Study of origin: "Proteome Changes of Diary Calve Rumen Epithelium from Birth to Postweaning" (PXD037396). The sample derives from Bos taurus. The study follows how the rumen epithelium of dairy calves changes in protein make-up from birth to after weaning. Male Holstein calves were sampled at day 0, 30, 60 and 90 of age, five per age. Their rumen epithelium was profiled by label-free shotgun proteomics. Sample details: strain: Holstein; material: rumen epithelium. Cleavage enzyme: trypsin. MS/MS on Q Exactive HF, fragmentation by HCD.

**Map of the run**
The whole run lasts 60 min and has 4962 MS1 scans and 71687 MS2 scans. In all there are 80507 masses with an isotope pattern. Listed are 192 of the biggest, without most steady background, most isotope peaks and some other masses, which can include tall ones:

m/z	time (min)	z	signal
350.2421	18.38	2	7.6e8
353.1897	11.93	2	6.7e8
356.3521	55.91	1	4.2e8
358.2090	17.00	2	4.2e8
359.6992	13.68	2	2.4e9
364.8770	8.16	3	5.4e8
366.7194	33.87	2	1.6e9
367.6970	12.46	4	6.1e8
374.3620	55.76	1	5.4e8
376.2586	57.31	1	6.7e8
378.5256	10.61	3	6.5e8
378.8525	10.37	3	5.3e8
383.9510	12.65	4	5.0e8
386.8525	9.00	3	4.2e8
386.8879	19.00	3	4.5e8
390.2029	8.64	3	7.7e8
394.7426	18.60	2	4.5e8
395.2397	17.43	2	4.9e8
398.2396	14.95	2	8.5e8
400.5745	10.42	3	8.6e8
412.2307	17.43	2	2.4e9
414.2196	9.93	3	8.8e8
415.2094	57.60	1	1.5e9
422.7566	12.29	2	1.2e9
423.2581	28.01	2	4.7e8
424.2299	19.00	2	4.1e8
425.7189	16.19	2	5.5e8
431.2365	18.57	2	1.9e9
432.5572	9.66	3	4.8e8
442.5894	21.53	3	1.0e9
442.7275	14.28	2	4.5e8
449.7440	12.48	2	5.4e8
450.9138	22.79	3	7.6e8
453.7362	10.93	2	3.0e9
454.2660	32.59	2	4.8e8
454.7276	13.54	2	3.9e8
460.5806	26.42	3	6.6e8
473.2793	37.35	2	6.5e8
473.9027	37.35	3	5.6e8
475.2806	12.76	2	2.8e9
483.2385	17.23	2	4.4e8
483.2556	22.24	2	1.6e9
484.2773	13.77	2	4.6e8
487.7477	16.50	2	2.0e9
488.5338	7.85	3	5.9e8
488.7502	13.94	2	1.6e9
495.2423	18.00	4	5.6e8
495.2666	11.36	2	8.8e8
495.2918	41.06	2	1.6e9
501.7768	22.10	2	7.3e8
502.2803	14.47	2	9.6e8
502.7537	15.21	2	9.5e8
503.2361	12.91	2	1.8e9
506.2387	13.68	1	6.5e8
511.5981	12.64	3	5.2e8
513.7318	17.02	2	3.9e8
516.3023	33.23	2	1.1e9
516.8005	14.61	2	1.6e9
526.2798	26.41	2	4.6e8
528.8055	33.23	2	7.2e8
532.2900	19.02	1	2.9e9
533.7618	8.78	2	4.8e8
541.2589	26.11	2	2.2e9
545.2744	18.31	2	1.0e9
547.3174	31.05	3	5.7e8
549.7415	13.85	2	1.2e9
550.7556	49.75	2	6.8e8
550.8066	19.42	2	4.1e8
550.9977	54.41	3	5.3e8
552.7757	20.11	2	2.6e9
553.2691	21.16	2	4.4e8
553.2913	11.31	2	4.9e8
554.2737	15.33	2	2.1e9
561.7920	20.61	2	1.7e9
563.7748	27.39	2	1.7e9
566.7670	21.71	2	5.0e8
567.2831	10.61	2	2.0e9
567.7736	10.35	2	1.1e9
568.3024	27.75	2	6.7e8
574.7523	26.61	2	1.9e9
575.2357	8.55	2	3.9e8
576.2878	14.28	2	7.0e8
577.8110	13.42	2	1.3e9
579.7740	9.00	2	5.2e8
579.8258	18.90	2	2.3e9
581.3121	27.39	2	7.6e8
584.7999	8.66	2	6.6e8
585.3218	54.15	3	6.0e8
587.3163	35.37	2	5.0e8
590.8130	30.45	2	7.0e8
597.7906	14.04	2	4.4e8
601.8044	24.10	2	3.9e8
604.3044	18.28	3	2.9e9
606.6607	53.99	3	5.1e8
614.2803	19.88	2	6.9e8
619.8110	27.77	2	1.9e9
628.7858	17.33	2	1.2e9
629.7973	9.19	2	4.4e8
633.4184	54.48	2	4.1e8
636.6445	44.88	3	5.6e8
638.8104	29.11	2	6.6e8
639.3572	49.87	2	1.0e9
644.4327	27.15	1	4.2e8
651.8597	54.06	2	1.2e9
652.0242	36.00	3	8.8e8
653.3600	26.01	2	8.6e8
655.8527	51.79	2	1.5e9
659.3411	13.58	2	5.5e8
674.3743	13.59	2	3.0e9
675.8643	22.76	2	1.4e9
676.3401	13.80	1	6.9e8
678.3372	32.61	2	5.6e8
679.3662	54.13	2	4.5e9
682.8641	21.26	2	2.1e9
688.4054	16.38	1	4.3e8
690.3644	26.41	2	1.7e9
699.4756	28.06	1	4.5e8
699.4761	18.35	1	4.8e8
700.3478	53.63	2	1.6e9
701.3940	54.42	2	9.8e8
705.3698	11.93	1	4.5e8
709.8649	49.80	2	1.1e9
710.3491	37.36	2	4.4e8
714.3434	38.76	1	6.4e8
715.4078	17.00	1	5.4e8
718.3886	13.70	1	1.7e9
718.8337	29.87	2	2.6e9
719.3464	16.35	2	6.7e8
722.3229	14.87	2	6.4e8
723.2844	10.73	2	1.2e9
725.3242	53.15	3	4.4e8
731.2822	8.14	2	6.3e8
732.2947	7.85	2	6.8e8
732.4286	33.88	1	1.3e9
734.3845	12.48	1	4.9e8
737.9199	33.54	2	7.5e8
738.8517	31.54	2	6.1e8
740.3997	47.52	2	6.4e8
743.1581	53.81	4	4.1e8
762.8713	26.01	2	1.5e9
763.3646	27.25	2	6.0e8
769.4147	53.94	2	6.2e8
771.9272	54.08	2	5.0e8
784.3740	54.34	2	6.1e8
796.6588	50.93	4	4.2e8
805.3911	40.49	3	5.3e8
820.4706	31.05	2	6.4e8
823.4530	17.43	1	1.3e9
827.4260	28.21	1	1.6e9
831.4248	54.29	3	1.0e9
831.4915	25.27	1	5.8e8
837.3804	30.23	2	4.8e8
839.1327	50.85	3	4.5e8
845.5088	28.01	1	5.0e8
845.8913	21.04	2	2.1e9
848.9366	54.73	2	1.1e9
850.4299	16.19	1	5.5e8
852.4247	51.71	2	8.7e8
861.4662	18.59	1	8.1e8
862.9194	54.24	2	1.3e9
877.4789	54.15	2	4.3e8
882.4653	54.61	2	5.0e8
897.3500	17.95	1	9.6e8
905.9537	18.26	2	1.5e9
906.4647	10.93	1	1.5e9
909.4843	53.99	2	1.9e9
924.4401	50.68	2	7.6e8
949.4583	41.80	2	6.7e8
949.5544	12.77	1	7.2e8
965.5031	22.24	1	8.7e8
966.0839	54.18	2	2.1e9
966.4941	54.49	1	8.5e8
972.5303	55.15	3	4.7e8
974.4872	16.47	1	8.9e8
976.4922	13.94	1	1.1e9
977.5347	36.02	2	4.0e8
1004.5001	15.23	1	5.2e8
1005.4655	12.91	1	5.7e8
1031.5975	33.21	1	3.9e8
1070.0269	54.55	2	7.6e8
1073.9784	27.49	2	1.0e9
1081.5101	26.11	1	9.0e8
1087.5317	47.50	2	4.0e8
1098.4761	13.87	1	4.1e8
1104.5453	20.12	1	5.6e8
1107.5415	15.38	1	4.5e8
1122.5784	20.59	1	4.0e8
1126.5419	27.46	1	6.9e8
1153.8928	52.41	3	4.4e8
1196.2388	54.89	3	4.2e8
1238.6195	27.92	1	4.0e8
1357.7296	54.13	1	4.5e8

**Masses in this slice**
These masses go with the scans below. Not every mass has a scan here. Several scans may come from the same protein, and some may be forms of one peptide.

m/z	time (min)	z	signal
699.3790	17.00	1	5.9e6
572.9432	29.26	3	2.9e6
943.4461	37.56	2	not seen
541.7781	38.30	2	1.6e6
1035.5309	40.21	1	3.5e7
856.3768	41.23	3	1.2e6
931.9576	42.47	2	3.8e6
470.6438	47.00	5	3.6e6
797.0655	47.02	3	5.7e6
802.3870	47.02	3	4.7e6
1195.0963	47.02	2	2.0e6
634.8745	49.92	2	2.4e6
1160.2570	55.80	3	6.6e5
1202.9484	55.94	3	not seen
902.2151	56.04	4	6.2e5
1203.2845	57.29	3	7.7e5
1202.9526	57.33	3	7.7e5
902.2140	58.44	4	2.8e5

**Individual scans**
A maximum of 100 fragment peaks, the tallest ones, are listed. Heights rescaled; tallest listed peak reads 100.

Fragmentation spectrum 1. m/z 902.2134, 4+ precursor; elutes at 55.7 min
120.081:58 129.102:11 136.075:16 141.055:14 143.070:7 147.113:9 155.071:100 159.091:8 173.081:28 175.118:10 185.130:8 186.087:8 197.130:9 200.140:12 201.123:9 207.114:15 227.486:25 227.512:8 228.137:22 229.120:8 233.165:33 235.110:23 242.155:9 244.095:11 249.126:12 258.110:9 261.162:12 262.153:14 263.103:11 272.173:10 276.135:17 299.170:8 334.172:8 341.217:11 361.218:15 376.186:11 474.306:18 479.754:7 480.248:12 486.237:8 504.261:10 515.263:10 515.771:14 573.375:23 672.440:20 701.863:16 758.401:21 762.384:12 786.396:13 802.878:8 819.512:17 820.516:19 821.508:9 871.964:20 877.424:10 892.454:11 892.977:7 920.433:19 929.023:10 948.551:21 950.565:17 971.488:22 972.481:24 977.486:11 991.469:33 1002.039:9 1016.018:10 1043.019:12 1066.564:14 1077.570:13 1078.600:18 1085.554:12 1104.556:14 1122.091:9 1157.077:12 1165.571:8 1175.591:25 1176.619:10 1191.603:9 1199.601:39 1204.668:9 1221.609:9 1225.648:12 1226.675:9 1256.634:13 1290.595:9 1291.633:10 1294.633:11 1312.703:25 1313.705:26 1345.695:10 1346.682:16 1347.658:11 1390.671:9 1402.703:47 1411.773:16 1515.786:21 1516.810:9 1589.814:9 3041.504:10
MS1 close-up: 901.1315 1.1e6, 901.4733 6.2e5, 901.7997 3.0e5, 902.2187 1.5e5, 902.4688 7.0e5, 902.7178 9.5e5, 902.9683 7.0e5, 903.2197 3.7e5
Peaks accounted for: 147.11: y1 +K, 920.43: y7, 991.47: y8 +A, 1104.56: y9 +I, 1175.59: y10 +A, 1345.70: y12 +GL, 1402.70: y13 +G, 701.86: y13^2+, 1515.79: y14 +I, 758.40: y14^2+, 871.96: y16^2+ +NL, 1002.04: y18^2+ +FL, 1066.56: y19^2+ +E, 786.40: b7, 971.49: b9 +GQ, 486.24: b9^2+, 1199.60: b11 +LD, 1346.68: b12 +F, 129.10: y1-H2O, 1122.09: b20-H2O^2+, 299.17: internal GQL, 341.22: internal LNL, 376.19: internal LDF, 120.08: imm(F)
Rank 1: KLDLNSDGQLDFQEFLNLIGGLAIAC[Carbamidomethyl]HESFIK
How sure: 90%
Protein: Protein S100 (S100A11, A0ABI0NLF3)

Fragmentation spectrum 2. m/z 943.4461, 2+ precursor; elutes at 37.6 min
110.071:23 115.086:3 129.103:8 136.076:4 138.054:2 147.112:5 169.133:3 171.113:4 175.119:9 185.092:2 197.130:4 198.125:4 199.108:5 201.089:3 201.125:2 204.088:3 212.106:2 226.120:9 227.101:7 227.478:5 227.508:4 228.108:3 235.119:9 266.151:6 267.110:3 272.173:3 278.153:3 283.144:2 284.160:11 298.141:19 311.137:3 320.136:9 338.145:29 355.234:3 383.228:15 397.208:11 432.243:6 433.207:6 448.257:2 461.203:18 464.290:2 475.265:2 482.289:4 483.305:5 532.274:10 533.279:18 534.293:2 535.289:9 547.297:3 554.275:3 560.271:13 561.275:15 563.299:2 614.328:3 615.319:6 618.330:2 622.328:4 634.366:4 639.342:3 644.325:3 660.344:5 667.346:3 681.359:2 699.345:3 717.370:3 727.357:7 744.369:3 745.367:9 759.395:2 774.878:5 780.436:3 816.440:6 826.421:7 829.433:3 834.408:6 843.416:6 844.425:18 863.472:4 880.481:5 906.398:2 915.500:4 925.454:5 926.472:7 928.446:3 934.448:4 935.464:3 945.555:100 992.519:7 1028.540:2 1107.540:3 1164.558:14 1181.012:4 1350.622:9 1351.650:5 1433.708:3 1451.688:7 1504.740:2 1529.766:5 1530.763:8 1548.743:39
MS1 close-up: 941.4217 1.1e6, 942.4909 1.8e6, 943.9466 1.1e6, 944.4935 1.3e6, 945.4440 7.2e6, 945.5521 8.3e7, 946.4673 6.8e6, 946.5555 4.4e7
Peaks accounted for: 175.12: y1 +R, 475.27: y4 +QTA, 622.33: y5 +F, 863.47: y7 +QL, 992.52: y8 +E, 1107.54: y9 +D, 554.28: y9^2+, 1164.56: y10 +G, 1350.62: y11 +W, 1451.69: y12 +T, 1548.74: y13 +P, 774.88: y13^2+, 843.42: y14^2+ +H, 201.09: b2 +AE, 338.15: b3 +H, 1433.71: y12-H2O, 1530.76: y13-H2O, 834.41: y14-H2O^2+, 320.14: b3-H2O, 934.45: p-H2O^2+, 110.07: imm(H)
Rank 1: AEHPTWGDEQLFQTAR
How sure: 99%
Protein: Prostaglandin G/H synthase 1 (PTGS1, O62664)

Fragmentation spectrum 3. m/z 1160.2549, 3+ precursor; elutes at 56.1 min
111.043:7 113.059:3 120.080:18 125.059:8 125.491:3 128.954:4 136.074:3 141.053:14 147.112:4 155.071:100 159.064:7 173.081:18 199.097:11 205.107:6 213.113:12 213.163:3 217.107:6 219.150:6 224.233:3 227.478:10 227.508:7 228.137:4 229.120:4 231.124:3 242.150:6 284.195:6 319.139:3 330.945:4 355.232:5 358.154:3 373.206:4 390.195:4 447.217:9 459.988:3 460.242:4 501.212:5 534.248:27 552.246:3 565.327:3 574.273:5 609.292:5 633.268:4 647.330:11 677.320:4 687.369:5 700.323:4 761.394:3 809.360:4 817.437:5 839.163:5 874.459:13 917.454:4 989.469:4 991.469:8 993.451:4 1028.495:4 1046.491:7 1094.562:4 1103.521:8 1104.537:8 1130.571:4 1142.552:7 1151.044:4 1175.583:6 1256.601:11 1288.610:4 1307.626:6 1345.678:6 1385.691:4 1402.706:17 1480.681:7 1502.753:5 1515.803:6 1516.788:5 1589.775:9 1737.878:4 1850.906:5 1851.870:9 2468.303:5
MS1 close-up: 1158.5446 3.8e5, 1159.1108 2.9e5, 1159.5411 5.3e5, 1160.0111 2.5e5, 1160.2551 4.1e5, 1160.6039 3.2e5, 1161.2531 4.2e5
Peaks accounted for: 147.11: y1 +K, 991.47: y8, 1104.54: y9 +I, 1175.58: y10 +A, 1345.68: y12 +GL, 1402.71: y13 +G, 1515.80: y14 +I, 1130.57: y20^2+, 229.12: b2 +LD, 1385.69: y13-NH3, 1502.75: y27-H2O^2+, 120.08: imm(F)
Rank 1: LDLNSDGQLDFQEFLNLIGGLAIAC[Carbamidomethyl]HESFIK with an M+1 precursor
How sure: 80%
Also possible: something else (20%)
Protein: Protein S100 (S100A11, A0ABI0NLF3), if the peptide is right

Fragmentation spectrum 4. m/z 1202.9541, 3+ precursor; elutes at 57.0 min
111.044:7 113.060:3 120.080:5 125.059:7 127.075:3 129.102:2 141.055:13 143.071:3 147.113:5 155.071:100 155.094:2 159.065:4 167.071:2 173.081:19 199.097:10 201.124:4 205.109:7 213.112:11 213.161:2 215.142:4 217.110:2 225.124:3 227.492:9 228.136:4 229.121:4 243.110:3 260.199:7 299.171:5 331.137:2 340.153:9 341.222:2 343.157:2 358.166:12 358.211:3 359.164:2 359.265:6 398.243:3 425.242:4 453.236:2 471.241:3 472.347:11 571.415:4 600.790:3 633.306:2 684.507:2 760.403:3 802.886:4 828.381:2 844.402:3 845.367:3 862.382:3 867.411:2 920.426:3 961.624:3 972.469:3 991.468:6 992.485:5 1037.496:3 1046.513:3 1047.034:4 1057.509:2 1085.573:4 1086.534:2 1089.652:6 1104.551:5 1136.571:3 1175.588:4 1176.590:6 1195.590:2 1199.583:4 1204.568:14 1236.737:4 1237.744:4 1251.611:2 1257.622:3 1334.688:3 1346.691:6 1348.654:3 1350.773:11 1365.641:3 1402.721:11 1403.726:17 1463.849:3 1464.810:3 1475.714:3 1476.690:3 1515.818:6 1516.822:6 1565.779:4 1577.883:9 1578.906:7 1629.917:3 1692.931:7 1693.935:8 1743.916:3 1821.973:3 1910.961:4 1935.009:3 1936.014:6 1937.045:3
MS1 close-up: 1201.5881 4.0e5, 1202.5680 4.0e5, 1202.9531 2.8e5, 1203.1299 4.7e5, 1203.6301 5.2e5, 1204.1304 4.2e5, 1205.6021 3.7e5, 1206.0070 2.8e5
Relative to scan 1, the neutral mass is about 1.02 Da heavier. Recurring here: that scan's y1, y7, y8, y9, y10, y13 and y14.
Peaks accounted for: 147.11: y1 +K, 260.20: y2 +I, 760.40: y6, 920.43: y7 +C[Carbamidomethyl], 991.47: y8 +A, 1104.55: y9 +I, 1175.59: y10 +A, 1402.72: y13 +GGL, 1515.82: y14 +I, 844.40: b8, 972.47: b9 +Q, 600.79: b11^2+ +LD, 1475.71: b13 +FQ, 802.89: b14^2+ +E, 1046.51: b18^2+, 129.10: y1-H2O, 1086.53: y9-H2O, 867.41: b15-H2O^2+, 1037.50: b18-H2O^2+, 120.08: imm(F), 1403.73: y13 isotope, 1516.82: y14 isotope
Rank 1: KLDLN[Deamidated]SDGQLDFQEFLNLIGGLAIAC[Carbamidomethyl]HESFIK
How sure: 55%
Also possible: something else (45%)
Protein: Protein S100 (S100A11, A0ABI0NLF3), if the peptide is right

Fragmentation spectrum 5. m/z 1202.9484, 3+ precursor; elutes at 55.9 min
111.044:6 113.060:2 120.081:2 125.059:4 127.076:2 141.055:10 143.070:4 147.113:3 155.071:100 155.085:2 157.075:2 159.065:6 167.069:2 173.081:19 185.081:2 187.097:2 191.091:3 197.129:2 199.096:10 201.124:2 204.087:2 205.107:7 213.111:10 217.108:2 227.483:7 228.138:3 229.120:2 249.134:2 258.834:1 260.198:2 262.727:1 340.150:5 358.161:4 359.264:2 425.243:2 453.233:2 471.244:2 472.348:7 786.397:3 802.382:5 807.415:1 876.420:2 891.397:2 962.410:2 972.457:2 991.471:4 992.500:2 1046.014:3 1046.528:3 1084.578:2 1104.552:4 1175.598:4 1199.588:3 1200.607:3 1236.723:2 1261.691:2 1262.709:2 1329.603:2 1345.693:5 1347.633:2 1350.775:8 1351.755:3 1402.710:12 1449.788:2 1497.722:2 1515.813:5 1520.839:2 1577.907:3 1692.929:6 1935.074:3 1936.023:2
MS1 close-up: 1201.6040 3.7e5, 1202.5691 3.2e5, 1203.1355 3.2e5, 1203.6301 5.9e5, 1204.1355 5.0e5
Peaks accounted for: 147.11: y1 +K, 260.20: y2 +I, 991.47: y8, 1104.55: y9 +I, 1175.60: y10 +A, 1345.69: y12 +GL, 1402.71: y13 +G, 1515.81: y14 +I, 786.40: b7, 1084.58: b10 +GQL, 1199.59: b11 +D, 802.38: b14^2+ +FQE, 1046.01: b18^2+, 120.08: imm(F)
Rank 1: KLDLNSDGQLDFQEFLNLIGGLAIAC[Carbamidomethyl]HESFIK with an M+1 precursor
How sure: 75%
Also possible: KLDLNSDGQLDFQEFLN[Deamidated]LIGGLAIAC[Carbamidomethyl]HESFIK (10%); something else (15%)
A deamidated peptide is hard to tell from a heavier isotope of the unmodified one.
Protein: Protein S100 (S100A11, A0ABI0NLF3)

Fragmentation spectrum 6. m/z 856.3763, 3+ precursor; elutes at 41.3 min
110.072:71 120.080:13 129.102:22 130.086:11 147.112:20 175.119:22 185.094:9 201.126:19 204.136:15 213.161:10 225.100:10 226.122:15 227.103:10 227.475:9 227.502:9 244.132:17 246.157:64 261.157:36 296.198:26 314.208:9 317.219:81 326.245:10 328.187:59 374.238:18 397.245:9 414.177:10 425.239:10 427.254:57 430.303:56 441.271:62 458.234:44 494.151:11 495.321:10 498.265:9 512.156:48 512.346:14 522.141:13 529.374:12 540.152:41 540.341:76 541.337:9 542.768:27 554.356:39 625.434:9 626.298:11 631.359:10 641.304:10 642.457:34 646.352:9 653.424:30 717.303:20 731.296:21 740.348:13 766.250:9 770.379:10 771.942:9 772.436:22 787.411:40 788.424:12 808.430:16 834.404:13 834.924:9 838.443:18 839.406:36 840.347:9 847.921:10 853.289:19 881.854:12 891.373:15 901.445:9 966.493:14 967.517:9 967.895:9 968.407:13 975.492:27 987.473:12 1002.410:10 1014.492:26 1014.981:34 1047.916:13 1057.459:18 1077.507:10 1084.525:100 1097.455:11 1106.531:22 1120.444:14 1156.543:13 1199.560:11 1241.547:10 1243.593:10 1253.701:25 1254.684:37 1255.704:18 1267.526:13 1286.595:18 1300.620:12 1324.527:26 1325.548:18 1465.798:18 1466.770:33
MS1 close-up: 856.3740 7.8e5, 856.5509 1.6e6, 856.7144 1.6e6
Peaks accounted for: 147.11: y1 +K, 261.16: y2 +N, 374.24: y3 +L, 787.41: y7, 975.49: y9 +ST, 1106.53: y10 +M, 1243.59: y11 +H, 1300.62: y12 +G, 901.45: y17^2+, 1014.49: y19^2+ +PE, 540.15: b5, 766.25: b7 +PE, 853.29: b8 +S, 1120.44: b11 +PLG, 1267.53: b12 +F, 1324.53: b13 +G, 731.30: b14^2+ +H, 840.35: b16^2+ +MS, 967.90: b19^2+ +TPG, 1047.92: b20^2+ +C[Carbamidomethyl], 1097.46: b21^2+ +V, 129.10: y1-H2O, 130.09: y1-NH3, 244.13: y2-NH3, 770.38: y7-NH3, 522.14: b5-H2O, 881.85: b17-H2O^2+, 512.16: a5, 110.07: imm(H), 120.08: imm(F)
Rank 1: C[Pyro-carbamidomethyl]GDSHPESPLGFGHMSTPGC[Carbamidomethyl]VLNK
How sure: 70%
Also possible: something else (30%)
Protein: Choline/ethanolaminephosphotransferase 1 (CEPT1, F1N1V2), if the peptide is right

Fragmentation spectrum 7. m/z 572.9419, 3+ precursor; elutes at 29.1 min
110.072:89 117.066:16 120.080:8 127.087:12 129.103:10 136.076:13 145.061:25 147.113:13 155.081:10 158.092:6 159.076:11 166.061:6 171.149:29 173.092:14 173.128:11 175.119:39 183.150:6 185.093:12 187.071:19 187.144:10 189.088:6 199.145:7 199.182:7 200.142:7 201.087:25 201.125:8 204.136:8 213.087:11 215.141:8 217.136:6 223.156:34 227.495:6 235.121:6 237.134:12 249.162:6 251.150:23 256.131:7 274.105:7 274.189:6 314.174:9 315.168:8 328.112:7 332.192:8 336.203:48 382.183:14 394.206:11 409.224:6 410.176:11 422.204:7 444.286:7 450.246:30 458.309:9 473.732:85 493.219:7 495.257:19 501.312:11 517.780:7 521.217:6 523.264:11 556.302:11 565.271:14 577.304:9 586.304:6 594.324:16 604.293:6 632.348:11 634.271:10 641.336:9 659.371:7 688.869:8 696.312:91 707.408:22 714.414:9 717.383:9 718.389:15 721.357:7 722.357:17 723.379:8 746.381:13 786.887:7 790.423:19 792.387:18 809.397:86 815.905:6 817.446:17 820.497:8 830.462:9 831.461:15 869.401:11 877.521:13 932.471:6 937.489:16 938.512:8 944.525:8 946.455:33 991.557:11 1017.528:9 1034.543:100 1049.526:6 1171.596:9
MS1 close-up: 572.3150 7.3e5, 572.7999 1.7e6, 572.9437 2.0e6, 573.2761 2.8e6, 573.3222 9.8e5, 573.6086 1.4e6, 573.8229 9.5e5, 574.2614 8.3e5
Peaks accounted for: 175.12: y1 +R, 274.19: y2 +V, 501.31: y4 +NI, 632.35: y5 +M, 790.42: y7 +GT, 937.49: y8 +F, 1034.54: y9 +P, 517.78: y9^2+, 1171.60: y10 +H, 586.30: y10^2+, 722.36: y13^2+ +GSQ, 786.89: y14^2+ +E, 145.06: b2 +SG, 274.11: b3 +E, 158.09: y1-NH3, 1017.53: y9-NH3, 577.30: y10-H2O^2+, 641.34: y11-H2O^2+, 117.07: a2, 410.18: internal GSQH, 110.07: imm(H), 120.08: imm(F)
Rank 1: SGEGSQHPFGTMNIVR
How sure: 99%
Protein: Protein Hikeshi (HIKESHI, Q56JY0)
Probable second peptide in the scan: GPNGLLVYQGK (2+, m/z 573.32): 147.11: y1, 155.08: b2, 204.14: y2, 332.19: y3, 495.26: y4, 594.32: y5, 707.41: y6, 820.50: y7, 991.56: y9

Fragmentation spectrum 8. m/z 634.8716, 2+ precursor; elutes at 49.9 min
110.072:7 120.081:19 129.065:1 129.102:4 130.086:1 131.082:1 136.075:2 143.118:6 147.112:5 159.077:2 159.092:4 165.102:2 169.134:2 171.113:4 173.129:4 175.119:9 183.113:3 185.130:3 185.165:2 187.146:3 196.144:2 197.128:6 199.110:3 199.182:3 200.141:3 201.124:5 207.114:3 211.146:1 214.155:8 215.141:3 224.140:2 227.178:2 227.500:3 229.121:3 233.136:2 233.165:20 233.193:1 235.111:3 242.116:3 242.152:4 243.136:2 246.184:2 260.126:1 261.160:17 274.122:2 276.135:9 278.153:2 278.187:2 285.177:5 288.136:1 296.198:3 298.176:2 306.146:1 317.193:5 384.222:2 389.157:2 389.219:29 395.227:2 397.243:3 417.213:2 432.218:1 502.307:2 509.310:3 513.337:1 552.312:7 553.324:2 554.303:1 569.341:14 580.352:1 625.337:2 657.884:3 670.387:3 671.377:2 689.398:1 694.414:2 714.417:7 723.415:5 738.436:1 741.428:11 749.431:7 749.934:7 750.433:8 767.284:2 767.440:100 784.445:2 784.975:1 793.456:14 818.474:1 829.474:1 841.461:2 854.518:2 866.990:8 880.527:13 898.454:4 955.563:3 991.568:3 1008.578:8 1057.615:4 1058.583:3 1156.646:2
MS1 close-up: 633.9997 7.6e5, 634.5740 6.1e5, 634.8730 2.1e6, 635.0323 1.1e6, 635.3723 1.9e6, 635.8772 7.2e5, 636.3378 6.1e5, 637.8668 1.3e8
Peaks accounted for: 175.12: y1 +R, 569.34: y5, 285.18: y5^2+, 670.39: y6 +T, 767.44: y7 +P, 384.22: y7^2+, 880.53: y8 +L, 1008.58: y9 +Q, 261.16: b2 +LF, 389.22: b3 +Q, 502.31: b4 +L, 552.31: y5-NH3, 749.43: y7-H2O, 991.57: y9-NH3, 233.17: a2, 171.11: internal PT-CO, 173.13: internal LS-CO, 183.11: internal LS-H2O, 199.11: internal PT, 201.12: internal LS, 211.15: internal LP, 214.16: internal QL-CO, 242.15: internal QL, 276.14: internal FQ, 298.18: internal PLS, 395.23: internal PPLS, 120.08: imm(F)
Rank 1: LFQLPTPPLSR
How sure: 99%
Protein: Choline/ethanolaminephosphotransferase 1 (CEPT1, F1N1V2)

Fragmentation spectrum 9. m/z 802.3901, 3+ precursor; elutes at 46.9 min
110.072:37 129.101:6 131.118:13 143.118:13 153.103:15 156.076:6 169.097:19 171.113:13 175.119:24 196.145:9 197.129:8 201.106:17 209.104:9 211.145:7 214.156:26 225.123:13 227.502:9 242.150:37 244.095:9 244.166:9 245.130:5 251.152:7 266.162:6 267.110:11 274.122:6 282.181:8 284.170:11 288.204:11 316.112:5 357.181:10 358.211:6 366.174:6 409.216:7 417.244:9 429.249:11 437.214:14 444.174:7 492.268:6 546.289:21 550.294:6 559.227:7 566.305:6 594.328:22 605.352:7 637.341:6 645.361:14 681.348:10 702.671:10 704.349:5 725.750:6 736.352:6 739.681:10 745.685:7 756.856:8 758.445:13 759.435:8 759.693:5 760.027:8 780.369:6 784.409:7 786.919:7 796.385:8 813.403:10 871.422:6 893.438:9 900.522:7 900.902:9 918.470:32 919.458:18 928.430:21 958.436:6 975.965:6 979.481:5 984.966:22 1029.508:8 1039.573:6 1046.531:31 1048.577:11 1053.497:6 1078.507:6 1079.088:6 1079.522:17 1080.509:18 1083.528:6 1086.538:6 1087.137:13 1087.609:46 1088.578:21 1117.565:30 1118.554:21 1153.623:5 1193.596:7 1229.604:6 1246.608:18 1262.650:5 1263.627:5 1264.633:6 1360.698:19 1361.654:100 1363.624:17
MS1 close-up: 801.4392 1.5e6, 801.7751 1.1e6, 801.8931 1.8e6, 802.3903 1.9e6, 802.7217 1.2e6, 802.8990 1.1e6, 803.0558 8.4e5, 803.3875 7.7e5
Peaks accounted for: 284.17: y2 +HK, 492.27: y4 +HA, 605.35: y5 +L, 958.44: y8 +LSD[Cation:K], 756.86: y14^2+, 813.40: y15^2+ +L, 928.43: y17^2+ +DD, 984.97: y18^2+ +L, 1053.50: y19^2+ +H, 702.67: y19^3+, 745.69: y20^3+ +E, 171.11: b2 +AV, 437.21: b4 +EH, 550.29: b5 +L, 893.44: b8 +DDL, 1118.55: b11 +PGA, 900.90: b17^2+, 129.10: y1-H2O, 266.16: y2-H2O, 975.97: y18-H2O^2+, 153.10: b2-H2O, 1029.51: b10-H2O, 143.12: a2, 409.22: a4, 796.39: p-H2O^3+, 242.15: internal GAL, 366.17: internal VEH, 110.07: imm(H)
Rank 1: AVEHLDDLPGALSELSDLHAHK, carrying a potassium ion in place of a proton (+37.956 Da) at an undetermined site
How sure: 90%
Protein: Hemoglobin subunit alpha (HBA, P01966) (or a close relative)

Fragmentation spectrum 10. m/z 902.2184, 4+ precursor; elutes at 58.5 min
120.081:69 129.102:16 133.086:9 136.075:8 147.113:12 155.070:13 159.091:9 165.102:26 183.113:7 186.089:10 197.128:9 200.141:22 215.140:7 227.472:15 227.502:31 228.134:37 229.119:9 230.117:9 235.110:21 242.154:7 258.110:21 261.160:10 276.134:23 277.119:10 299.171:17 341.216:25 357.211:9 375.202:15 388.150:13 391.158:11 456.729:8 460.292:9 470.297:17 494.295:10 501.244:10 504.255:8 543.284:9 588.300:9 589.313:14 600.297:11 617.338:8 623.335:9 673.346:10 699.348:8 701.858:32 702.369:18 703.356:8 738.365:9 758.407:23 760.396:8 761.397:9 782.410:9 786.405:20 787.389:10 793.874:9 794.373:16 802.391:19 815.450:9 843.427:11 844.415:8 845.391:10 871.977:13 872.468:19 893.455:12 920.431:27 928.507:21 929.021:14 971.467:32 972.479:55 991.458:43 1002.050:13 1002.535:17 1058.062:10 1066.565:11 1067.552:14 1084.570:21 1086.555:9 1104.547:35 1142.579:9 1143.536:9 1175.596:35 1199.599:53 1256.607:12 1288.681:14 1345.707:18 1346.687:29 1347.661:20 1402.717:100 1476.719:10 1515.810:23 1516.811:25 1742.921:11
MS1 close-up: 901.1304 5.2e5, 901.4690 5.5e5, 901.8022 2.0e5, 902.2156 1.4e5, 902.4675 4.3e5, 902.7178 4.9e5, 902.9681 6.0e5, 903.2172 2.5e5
The same precursor as scan 1, but 3 min later. Shared peaks include scan 1's y12, y13, y13^2+, y14, y14^2+, y16^2+, y18^2+ and y19^2+.
Peaks accounted for: 147.11: y1 +K, 494.30: y4 +SFI, 623.34: y5 +E, 760.40: y6 +H, 920.43: y7 +C[Carbamidomethyl], 991.46: y8 +A, 1104.55: y9 +I, 1175.60: y10 +A, 588.30: y10^2+, 1288.68: y11 +L, 1345.71: y12 +G, 673.35: y12^2+, 1402.72: y13 +G, 701.86: y13^2+, 1515.81: y14 +I, 758.41: y14^2+, 1742.92: y16 +NL, 871.98: y16^2+, 928.51: y17^2+ +L, 1002.05: y18^2+ +F, 1066.57: y19^2+ +E, 357.21: b3 +KLD, 470.30: b4 +L, 786.41: b7 +NSD, 843.43: b8 +G, 971.47: b9 +Q, 1084.57: b10 +L, 1199.60: b11 +D, 600.30: b11^2+, 802.39: b14^2+ +FQE, 129.10: y1-H2O, 1086.56: y9-H2O, 1058.06: y19-NH3^2+, 1067.55: b10-NH3, 793.87: b14-NH3^2+, 186.09: internal GQ, 200.14: internal LN-CO, 228.13: internal LN, 229.12: internal LD, 235.11: internal SF, 258.11: internal QE, 261.16: internal FL, 276.13: internal FQ, 277.12: internal EF, 299.17: internal GQL, 341.22: internal LNL, 375.20: internal FLN, 388.15: internal SDGQ, 391.16: internal DFQ, 120.08: imm(F), 794.37: b14-NH3^2+ isotope, 1516.81: y14 isotope
Rank 1: KLDLNSDGQLDFQEFLNLIGGLAIAC[Carbamidomethyl]HESFIK
How sure: 99%
Protein: Protein S100 (S100A11, A0ABI0NLF3)

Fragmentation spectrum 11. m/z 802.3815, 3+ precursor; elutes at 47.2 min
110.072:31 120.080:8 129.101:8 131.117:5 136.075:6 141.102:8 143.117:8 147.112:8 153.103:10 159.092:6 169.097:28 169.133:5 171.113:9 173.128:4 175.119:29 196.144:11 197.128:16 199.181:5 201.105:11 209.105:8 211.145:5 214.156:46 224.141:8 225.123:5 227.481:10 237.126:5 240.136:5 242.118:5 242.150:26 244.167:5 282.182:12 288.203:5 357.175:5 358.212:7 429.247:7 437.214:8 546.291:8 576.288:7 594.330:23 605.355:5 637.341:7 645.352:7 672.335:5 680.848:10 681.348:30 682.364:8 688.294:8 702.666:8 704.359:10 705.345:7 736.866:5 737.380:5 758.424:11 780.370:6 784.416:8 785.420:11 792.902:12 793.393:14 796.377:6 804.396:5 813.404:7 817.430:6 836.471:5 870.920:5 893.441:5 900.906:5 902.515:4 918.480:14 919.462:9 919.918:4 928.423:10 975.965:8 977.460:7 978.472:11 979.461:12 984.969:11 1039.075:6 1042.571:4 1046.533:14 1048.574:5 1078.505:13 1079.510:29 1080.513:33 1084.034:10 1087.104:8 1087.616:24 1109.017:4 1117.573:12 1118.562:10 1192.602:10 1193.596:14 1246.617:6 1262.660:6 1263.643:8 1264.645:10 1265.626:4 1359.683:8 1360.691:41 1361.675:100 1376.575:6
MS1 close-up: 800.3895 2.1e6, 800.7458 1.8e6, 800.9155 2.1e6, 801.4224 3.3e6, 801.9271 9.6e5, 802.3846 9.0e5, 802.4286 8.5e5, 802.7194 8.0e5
Peaks accounted for: 147.11: y1 +K, 605.36: y5, 813.40: y15^2+, 870.92: y16^2+ +D, 928.42: y17^2+ +D, 984.97: y18^2+ +L, 171.11: b2 +AV, 437.21: b4 +EH, 893.44: b8, 1118.56: b11 +PGA, 900.91: b17^2+, 129.10: y1-H2O, 804.40: y15-H2O^2+, 919.92: y17-NH3^2+, 975.97: y18-H2O^2+, 1109.02: y20-H2O^2+, 153.10: b2-H2O, 143.12: a2, 796.38: p-H2O^3+, 110.07: imm(H)
Rank 1: AVEHLDDLPGALSELSDLHAHK, carrying a calcium ion in place of two protons (+37.947 Da) at an undetermined site
How sure: 40%
Also possible: something else (60%)
Protein: Hemoglobin subunit alpha (HBA, P01966) (or a close relative), if the peptide is right

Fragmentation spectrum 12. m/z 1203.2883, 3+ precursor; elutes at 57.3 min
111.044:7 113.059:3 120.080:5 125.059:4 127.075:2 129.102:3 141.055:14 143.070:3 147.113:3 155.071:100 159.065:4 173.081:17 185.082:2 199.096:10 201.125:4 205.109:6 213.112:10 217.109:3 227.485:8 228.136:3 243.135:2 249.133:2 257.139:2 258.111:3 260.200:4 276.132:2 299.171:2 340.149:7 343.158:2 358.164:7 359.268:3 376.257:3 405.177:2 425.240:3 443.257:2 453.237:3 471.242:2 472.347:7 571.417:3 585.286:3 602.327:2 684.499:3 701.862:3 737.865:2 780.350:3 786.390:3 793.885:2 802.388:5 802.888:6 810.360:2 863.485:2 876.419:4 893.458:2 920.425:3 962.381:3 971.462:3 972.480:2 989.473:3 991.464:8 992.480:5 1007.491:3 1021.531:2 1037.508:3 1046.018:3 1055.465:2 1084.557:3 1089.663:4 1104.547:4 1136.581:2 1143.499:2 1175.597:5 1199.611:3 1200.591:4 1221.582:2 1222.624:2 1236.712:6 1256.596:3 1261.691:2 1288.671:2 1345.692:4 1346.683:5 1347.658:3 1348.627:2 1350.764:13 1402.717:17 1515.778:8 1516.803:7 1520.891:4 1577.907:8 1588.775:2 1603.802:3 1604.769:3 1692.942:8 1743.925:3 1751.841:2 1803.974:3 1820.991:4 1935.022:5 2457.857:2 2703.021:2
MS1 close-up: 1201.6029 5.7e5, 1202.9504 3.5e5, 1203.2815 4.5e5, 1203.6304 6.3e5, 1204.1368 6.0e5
Peaks accounted for: 147.11: y1 +K, 260.20: y2 +I, 920.43: y7, 991.46: y8 +A, 1104.55: y9 +I, 1175.60: y10 +A, 1288.67: y11 +L, 1345.69: y12 +G, 1402.72: y13 +G, 701.86: y13^2+, 1515.78: y14 +I, 786.39: b7, 971.46: b9 +GQ, 1084.56: b10 +L, 1199.61: b11 +D, 1346.68: b12 +F, 737.87: b13^2+ +Q, 802.39: b14^2+ +E, 989.47: b17^2+ +FLN, 1046.02: b18^2+ +L, 129.10: y1-H2O, 793.89: b14-NH3^2+, 1037.51: b18-NH3^2+, 228.14: internal IGG, 299.17: internal GQL, 343.16: internal DLN, 405.18: internal FQE, 120.08: imm(F), 802.89: b14^2+ isotope
Rank 1: KLDLNSDGQLDFQEFLNLIGGLAIAC[Carbamidomethyl]HESFIK with an M+2 precursor
How sure: 98%
Protein: Protein S100 (S100A11, A0ABI0NLF3)

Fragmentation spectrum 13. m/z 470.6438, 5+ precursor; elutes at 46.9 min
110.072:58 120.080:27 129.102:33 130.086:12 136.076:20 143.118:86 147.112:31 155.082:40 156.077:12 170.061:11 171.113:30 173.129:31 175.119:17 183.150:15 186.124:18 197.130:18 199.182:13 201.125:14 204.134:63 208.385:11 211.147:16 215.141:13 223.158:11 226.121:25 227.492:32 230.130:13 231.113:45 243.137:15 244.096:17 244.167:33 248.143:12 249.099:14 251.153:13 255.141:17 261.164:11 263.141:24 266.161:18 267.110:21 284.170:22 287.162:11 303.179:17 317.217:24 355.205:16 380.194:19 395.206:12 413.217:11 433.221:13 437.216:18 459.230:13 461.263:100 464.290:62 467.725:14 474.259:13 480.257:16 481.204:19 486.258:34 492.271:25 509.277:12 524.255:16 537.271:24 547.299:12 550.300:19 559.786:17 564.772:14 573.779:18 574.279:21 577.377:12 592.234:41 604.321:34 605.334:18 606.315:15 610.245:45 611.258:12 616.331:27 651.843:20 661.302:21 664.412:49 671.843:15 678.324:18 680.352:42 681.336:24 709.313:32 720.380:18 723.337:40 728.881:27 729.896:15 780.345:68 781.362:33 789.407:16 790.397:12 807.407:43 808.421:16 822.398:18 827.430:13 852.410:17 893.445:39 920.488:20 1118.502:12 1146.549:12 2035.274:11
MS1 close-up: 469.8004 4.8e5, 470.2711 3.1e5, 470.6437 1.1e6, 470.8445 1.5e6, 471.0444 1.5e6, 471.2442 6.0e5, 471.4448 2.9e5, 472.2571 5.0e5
Compared with scan 9, the neutral mass is about 55.97 Da lighter. Recurring here: scan 9's b2, b4, b5, b8, y2 and y4. Shifted by that mass, divided by the ion's charge: scan 9's y14^2+ to 728.88.
Peaks accounted for: 147.11: y1 +K, 284.17: y2 +H, 355.21: y3 +A, 492.27: y4 +H, 303.18: y5^2+ +L, 720.38: y6 +D, 807.41: y7 +S, 920.49: y8 +L, 651.84: y12^2+, 680.35: y13^2+ +G, 728.88: y14^2+ +P, 486.26: y14^3+, 171.11: b2 +AV, 437.22: b4 +EH, 550.30: b5 +L, 780.35: b7 +DD, 893.45: b8 +L, 524.26: b10^2+ +PG, 559.79: b11^2+ +A, 616.33: b12^2+ +L, 129.10: y1-H2O, 130.09: y1-NH3, 266.16: y2-H2O, 474.26: y4-H2O, 789.41: y7-H2O, 790.40: y7-NH3, 395.21: y7-H2O^2+, 671.84: y13-NH3^2+, 143.12: a2, 226.12: internal PGA, 380.19: internal EHL, 481.20: internal HLDD, 110.07: imm(H)
Rank 1: AVEHLDDLPGALSE[Dehydrated]LSDLHAHK
How sure: 50%
Also possible: AVEHLDDLPGALS[Dehydrated]ELSDLHAHK (35%); something else (15%)
Too few site-determining ions to place the modification firmly.
Protein: Hemoglobin subunit alpha (HBA, P01966) (or a close relative)

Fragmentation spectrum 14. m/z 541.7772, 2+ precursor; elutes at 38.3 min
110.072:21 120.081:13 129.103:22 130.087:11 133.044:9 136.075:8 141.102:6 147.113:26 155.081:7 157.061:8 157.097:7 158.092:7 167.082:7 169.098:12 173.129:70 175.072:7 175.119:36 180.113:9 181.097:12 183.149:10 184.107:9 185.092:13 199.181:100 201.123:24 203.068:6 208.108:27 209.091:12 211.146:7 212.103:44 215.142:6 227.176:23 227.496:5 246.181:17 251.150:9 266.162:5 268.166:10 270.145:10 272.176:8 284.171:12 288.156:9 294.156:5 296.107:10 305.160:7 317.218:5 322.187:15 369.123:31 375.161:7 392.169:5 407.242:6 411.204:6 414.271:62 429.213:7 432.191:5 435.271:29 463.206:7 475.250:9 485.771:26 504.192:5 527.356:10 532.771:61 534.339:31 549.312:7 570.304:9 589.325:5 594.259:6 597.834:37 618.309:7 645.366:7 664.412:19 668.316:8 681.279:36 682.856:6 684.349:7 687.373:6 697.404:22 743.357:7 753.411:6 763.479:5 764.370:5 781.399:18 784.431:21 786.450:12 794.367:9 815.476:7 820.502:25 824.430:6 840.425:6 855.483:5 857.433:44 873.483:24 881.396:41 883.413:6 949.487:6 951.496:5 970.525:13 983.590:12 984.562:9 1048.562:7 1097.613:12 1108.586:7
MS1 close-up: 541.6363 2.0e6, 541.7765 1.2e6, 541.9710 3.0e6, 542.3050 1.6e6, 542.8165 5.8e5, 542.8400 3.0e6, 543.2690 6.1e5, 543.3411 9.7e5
Peaks accounted for: 175.12: y1 +R, 322.19: y2 +F, 435.27: y3 +L, 534.34: y4 +V, 697.40: y5 +Y, 857.43: y6 +C[Carbamidomethyl], 158.09: y1-NH3, 305.16: y2-NH3, 208.11: b2-H2O, 209.09: b2-NH3, 369.12: b3-NH3, 743.36: b6-H2O, 532.77: p-H2O^2+, 120.08: imm(F), 133.04: imm(C(cam)), 136.08: imm(Y)
Rank 1: QPC[Carbamidomethyl]YVLFR
How sure: 99%
Protein: Twinfilin-1 (TWF1, Q56JV6)
Probable second peptide in the scan: SISISMAGC[Carbamidomethyl]R (2+, m/z 541.26): 201.12: b2, 288.16: b3, 392.17: y3, 463.21: y4, 681.28: y6, 794.37: y7, 881.40: y8

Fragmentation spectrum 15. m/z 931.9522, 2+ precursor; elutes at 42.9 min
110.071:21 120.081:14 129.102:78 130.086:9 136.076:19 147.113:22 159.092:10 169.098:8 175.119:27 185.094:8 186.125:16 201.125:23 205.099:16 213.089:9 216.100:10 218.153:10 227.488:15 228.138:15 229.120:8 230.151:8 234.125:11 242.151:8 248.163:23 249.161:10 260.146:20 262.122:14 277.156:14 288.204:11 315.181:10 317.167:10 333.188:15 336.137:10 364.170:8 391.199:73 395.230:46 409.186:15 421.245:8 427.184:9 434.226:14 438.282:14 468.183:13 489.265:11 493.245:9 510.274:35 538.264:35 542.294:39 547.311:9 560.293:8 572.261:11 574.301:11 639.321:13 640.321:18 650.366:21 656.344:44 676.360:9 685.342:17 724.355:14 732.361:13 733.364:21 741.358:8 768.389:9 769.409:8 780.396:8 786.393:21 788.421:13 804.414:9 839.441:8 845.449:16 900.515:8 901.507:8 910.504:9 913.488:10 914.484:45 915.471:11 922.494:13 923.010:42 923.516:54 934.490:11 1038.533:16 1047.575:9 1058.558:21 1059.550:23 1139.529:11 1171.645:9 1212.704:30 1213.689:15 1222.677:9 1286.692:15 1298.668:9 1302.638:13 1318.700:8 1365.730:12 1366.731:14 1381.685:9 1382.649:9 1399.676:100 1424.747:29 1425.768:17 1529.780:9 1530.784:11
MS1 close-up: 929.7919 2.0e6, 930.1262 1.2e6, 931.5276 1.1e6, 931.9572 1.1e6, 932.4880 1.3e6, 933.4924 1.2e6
Peaks accounted for: 147.11: y1 +K, 434.23: y4 +TGE, 547.31: y5 +L, 676.36: y6 +E, 804.41: y7 +Q, 1302.64: y11, 1399.68: y12 +P, 205.10: b2 +FG, 336.14: b3 +M, 724.36: b6 +KPY, 129.10: y1-H2O, 130.09: y1-NH3, 786.39: y7-H2O, 1381.69: y12-H2O, 1382.65: y12-NH3, 120.08: imm(F), 136.08: imm(Y)
Rank 1: FGMKPYTSFQELTGEK
How sure: 99%
Protein: Prostaglandin G/H synthase 1 (PTGS1, O62664)

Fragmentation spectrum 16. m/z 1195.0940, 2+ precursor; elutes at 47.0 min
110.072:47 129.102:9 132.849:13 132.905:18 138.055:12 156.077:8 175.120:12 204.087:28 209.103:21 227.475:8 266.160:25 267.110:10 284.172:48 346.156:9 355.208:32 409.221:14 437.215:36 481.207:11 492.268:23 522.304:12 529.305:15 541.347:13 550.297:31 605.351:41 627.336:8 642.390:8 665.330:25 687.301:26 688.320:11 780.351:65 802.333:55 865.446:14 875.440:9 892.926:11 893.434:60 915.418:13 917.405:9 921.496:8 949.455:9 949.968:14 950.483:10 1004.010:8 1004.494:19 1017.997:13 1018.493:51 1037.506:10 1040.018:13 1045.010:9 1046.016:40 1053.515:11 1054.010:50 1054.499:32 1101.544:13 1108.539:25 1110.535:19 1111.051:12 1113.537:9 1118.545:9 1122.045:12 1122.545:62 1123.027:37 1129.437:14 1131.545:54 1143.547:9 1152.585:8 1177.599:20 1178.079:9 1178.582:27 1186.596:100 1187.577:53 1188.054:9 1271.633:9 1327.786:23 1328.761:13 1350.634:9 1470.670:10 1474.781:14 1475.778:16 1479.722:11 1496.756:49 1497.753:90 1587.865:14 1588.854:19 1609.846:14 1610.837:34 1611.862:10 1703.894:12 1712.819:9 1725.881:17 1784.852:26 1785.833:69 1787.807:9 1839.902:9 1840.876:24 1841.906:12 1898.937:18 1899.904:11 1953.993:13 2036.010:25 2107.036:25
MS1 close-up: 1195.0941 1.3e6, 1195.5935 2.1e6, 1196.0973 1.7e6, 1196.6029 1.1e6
Relative to scan 9, the neutral mass is about 15.98 Da lighter. The peaks in common include that scan's b4, b5, b8, b11, y2, y4 and y5. Shifted by that mass, divided by the ion's charge: that scan's b17^2+ to 892.93.
Peaks accounted for: 284.17: y2 +HK, 355.21: y3 +A, 492.27: y4 +H, 605.35: y5 +L, 1271.63: y11, 1496.76: y14 +PGA, 1609.85: y15 +L, 1839.90: y17 +DD, 437.22: b4, 550.30: b5 +L, 665.33: b6 +D, 780.35: b7 +D, 893.43: b8 +L, 1118.55: b11 +PGA, 1784.85: b17, 892.93: b17^2+, 949.46: b18^2+ +L, 1018.00: b19^2+ +H, 1053.52: b20^2+ +A, 1122.05: b21^2+ +H, 129.10: y1-H2O, 266.16: y2-H2O, 1054.50: y9-NH3, 1479.72: y14-NH3, 1101.54: y20-NH3^2+, 875.44: b8-H2O, 409.22: a4, 522.30: a5, 865.45: a8, 1186.60: p-NH3^2+, 481.21: internal HLDD, 110.07: imm(H)
Rank 1: AVEHLDDLPGALSELSDLHAHK with a sodium ion in place of a proton (+21.982 Da) (unlocalised)
How sure: 90%
Protein: Hemoglobin subunit alpha (HBA, P01966) (or a close relative)

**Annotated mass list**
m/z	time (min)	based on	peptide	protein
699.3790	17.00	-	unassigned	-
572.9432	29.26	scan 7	SGEGSQHPFGTMNIVR	HIKESHI
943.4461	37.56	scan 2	AEHPTWGDEQLFQTAR	PTGS1
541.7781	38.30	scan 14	QPC[Carbamidomethyl]YVLFR	TWF1
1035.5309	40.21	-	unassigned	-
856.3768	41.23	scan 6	C[Pyro-carbamidomethyl]GDSHPESPLGFGHMSTPGC[Carbamidomethyl]VLNK (uncertain)	CEPT1, if the peptide is right
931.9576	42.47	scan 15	FGMKPYTSFQELTGEK	PTGS1
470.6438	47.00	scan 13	AVEHLDDLPGALSE[Dehydrated]LSDLHAHK (site uncertain)	HBA (or a close relative)
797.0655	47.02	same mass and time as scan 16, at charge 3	AVEHLDDLPGALSELSDLHAHK and a sodium ion in place of a proton (+21.982 Da), position not fixed by the fragments	HBA (or a close relative)
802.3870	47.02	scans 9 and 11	AVEHLDDLPGALSELSDLHAHK with a potassium ion in place of a proton (+37.956 Da); the site is not settled	HBA (or a close relative)
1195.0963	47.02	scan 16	AVEHLDDLPGALSELSDLHAHK + a sodium ion in place of a proton (+21.982 Da) (site open)	HBA (or a close relative)
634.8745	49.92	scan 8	LFQLPTPPLSR	CEPT1
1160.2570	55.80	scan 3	LDLNSDGQLDFQEFLNLIGGLAIAC[Carbamidomethyl]HESFIK with an M+1 precursor (uncertain)	S100A11, if the peptide is right
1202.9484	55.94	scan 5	KLDLNSDGQLDFQEFLNLIGGLAIAC[Carbamidomethyl]HESFIK with an M+1 precursor (uncertain)	S100A11
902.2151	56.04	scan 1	KLDLNSDGQLDFQEFLNLIGGLAIAC[Carbamidomethyl]HESFIK	S100A11
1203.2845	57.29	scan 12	KLDLNSDGQLDFQEFLNLIGGLAIAC[Carbamidomethyl]HESFIK with an M+2 precursor	S100A11
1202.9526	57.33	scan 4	KLDLN[Deamidated]SDGQLDFQEFLNLIGGLAIAC[Carbamidomethyl]HESFIK (uncertain)	S100A11, if the peptide is right
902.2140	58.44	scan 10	KLDLNSDGQLDFQEFLNLIGGLAIAC[Carbamidomethyl]HESFIK	S100A11

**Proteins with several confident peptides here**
- Scans 2 and 15: 2 peptides of Prostaglandin G/H synthase 1 (PTGS1, O62664). These scans cover residues 318-333 and 470-485 of its 600 residues.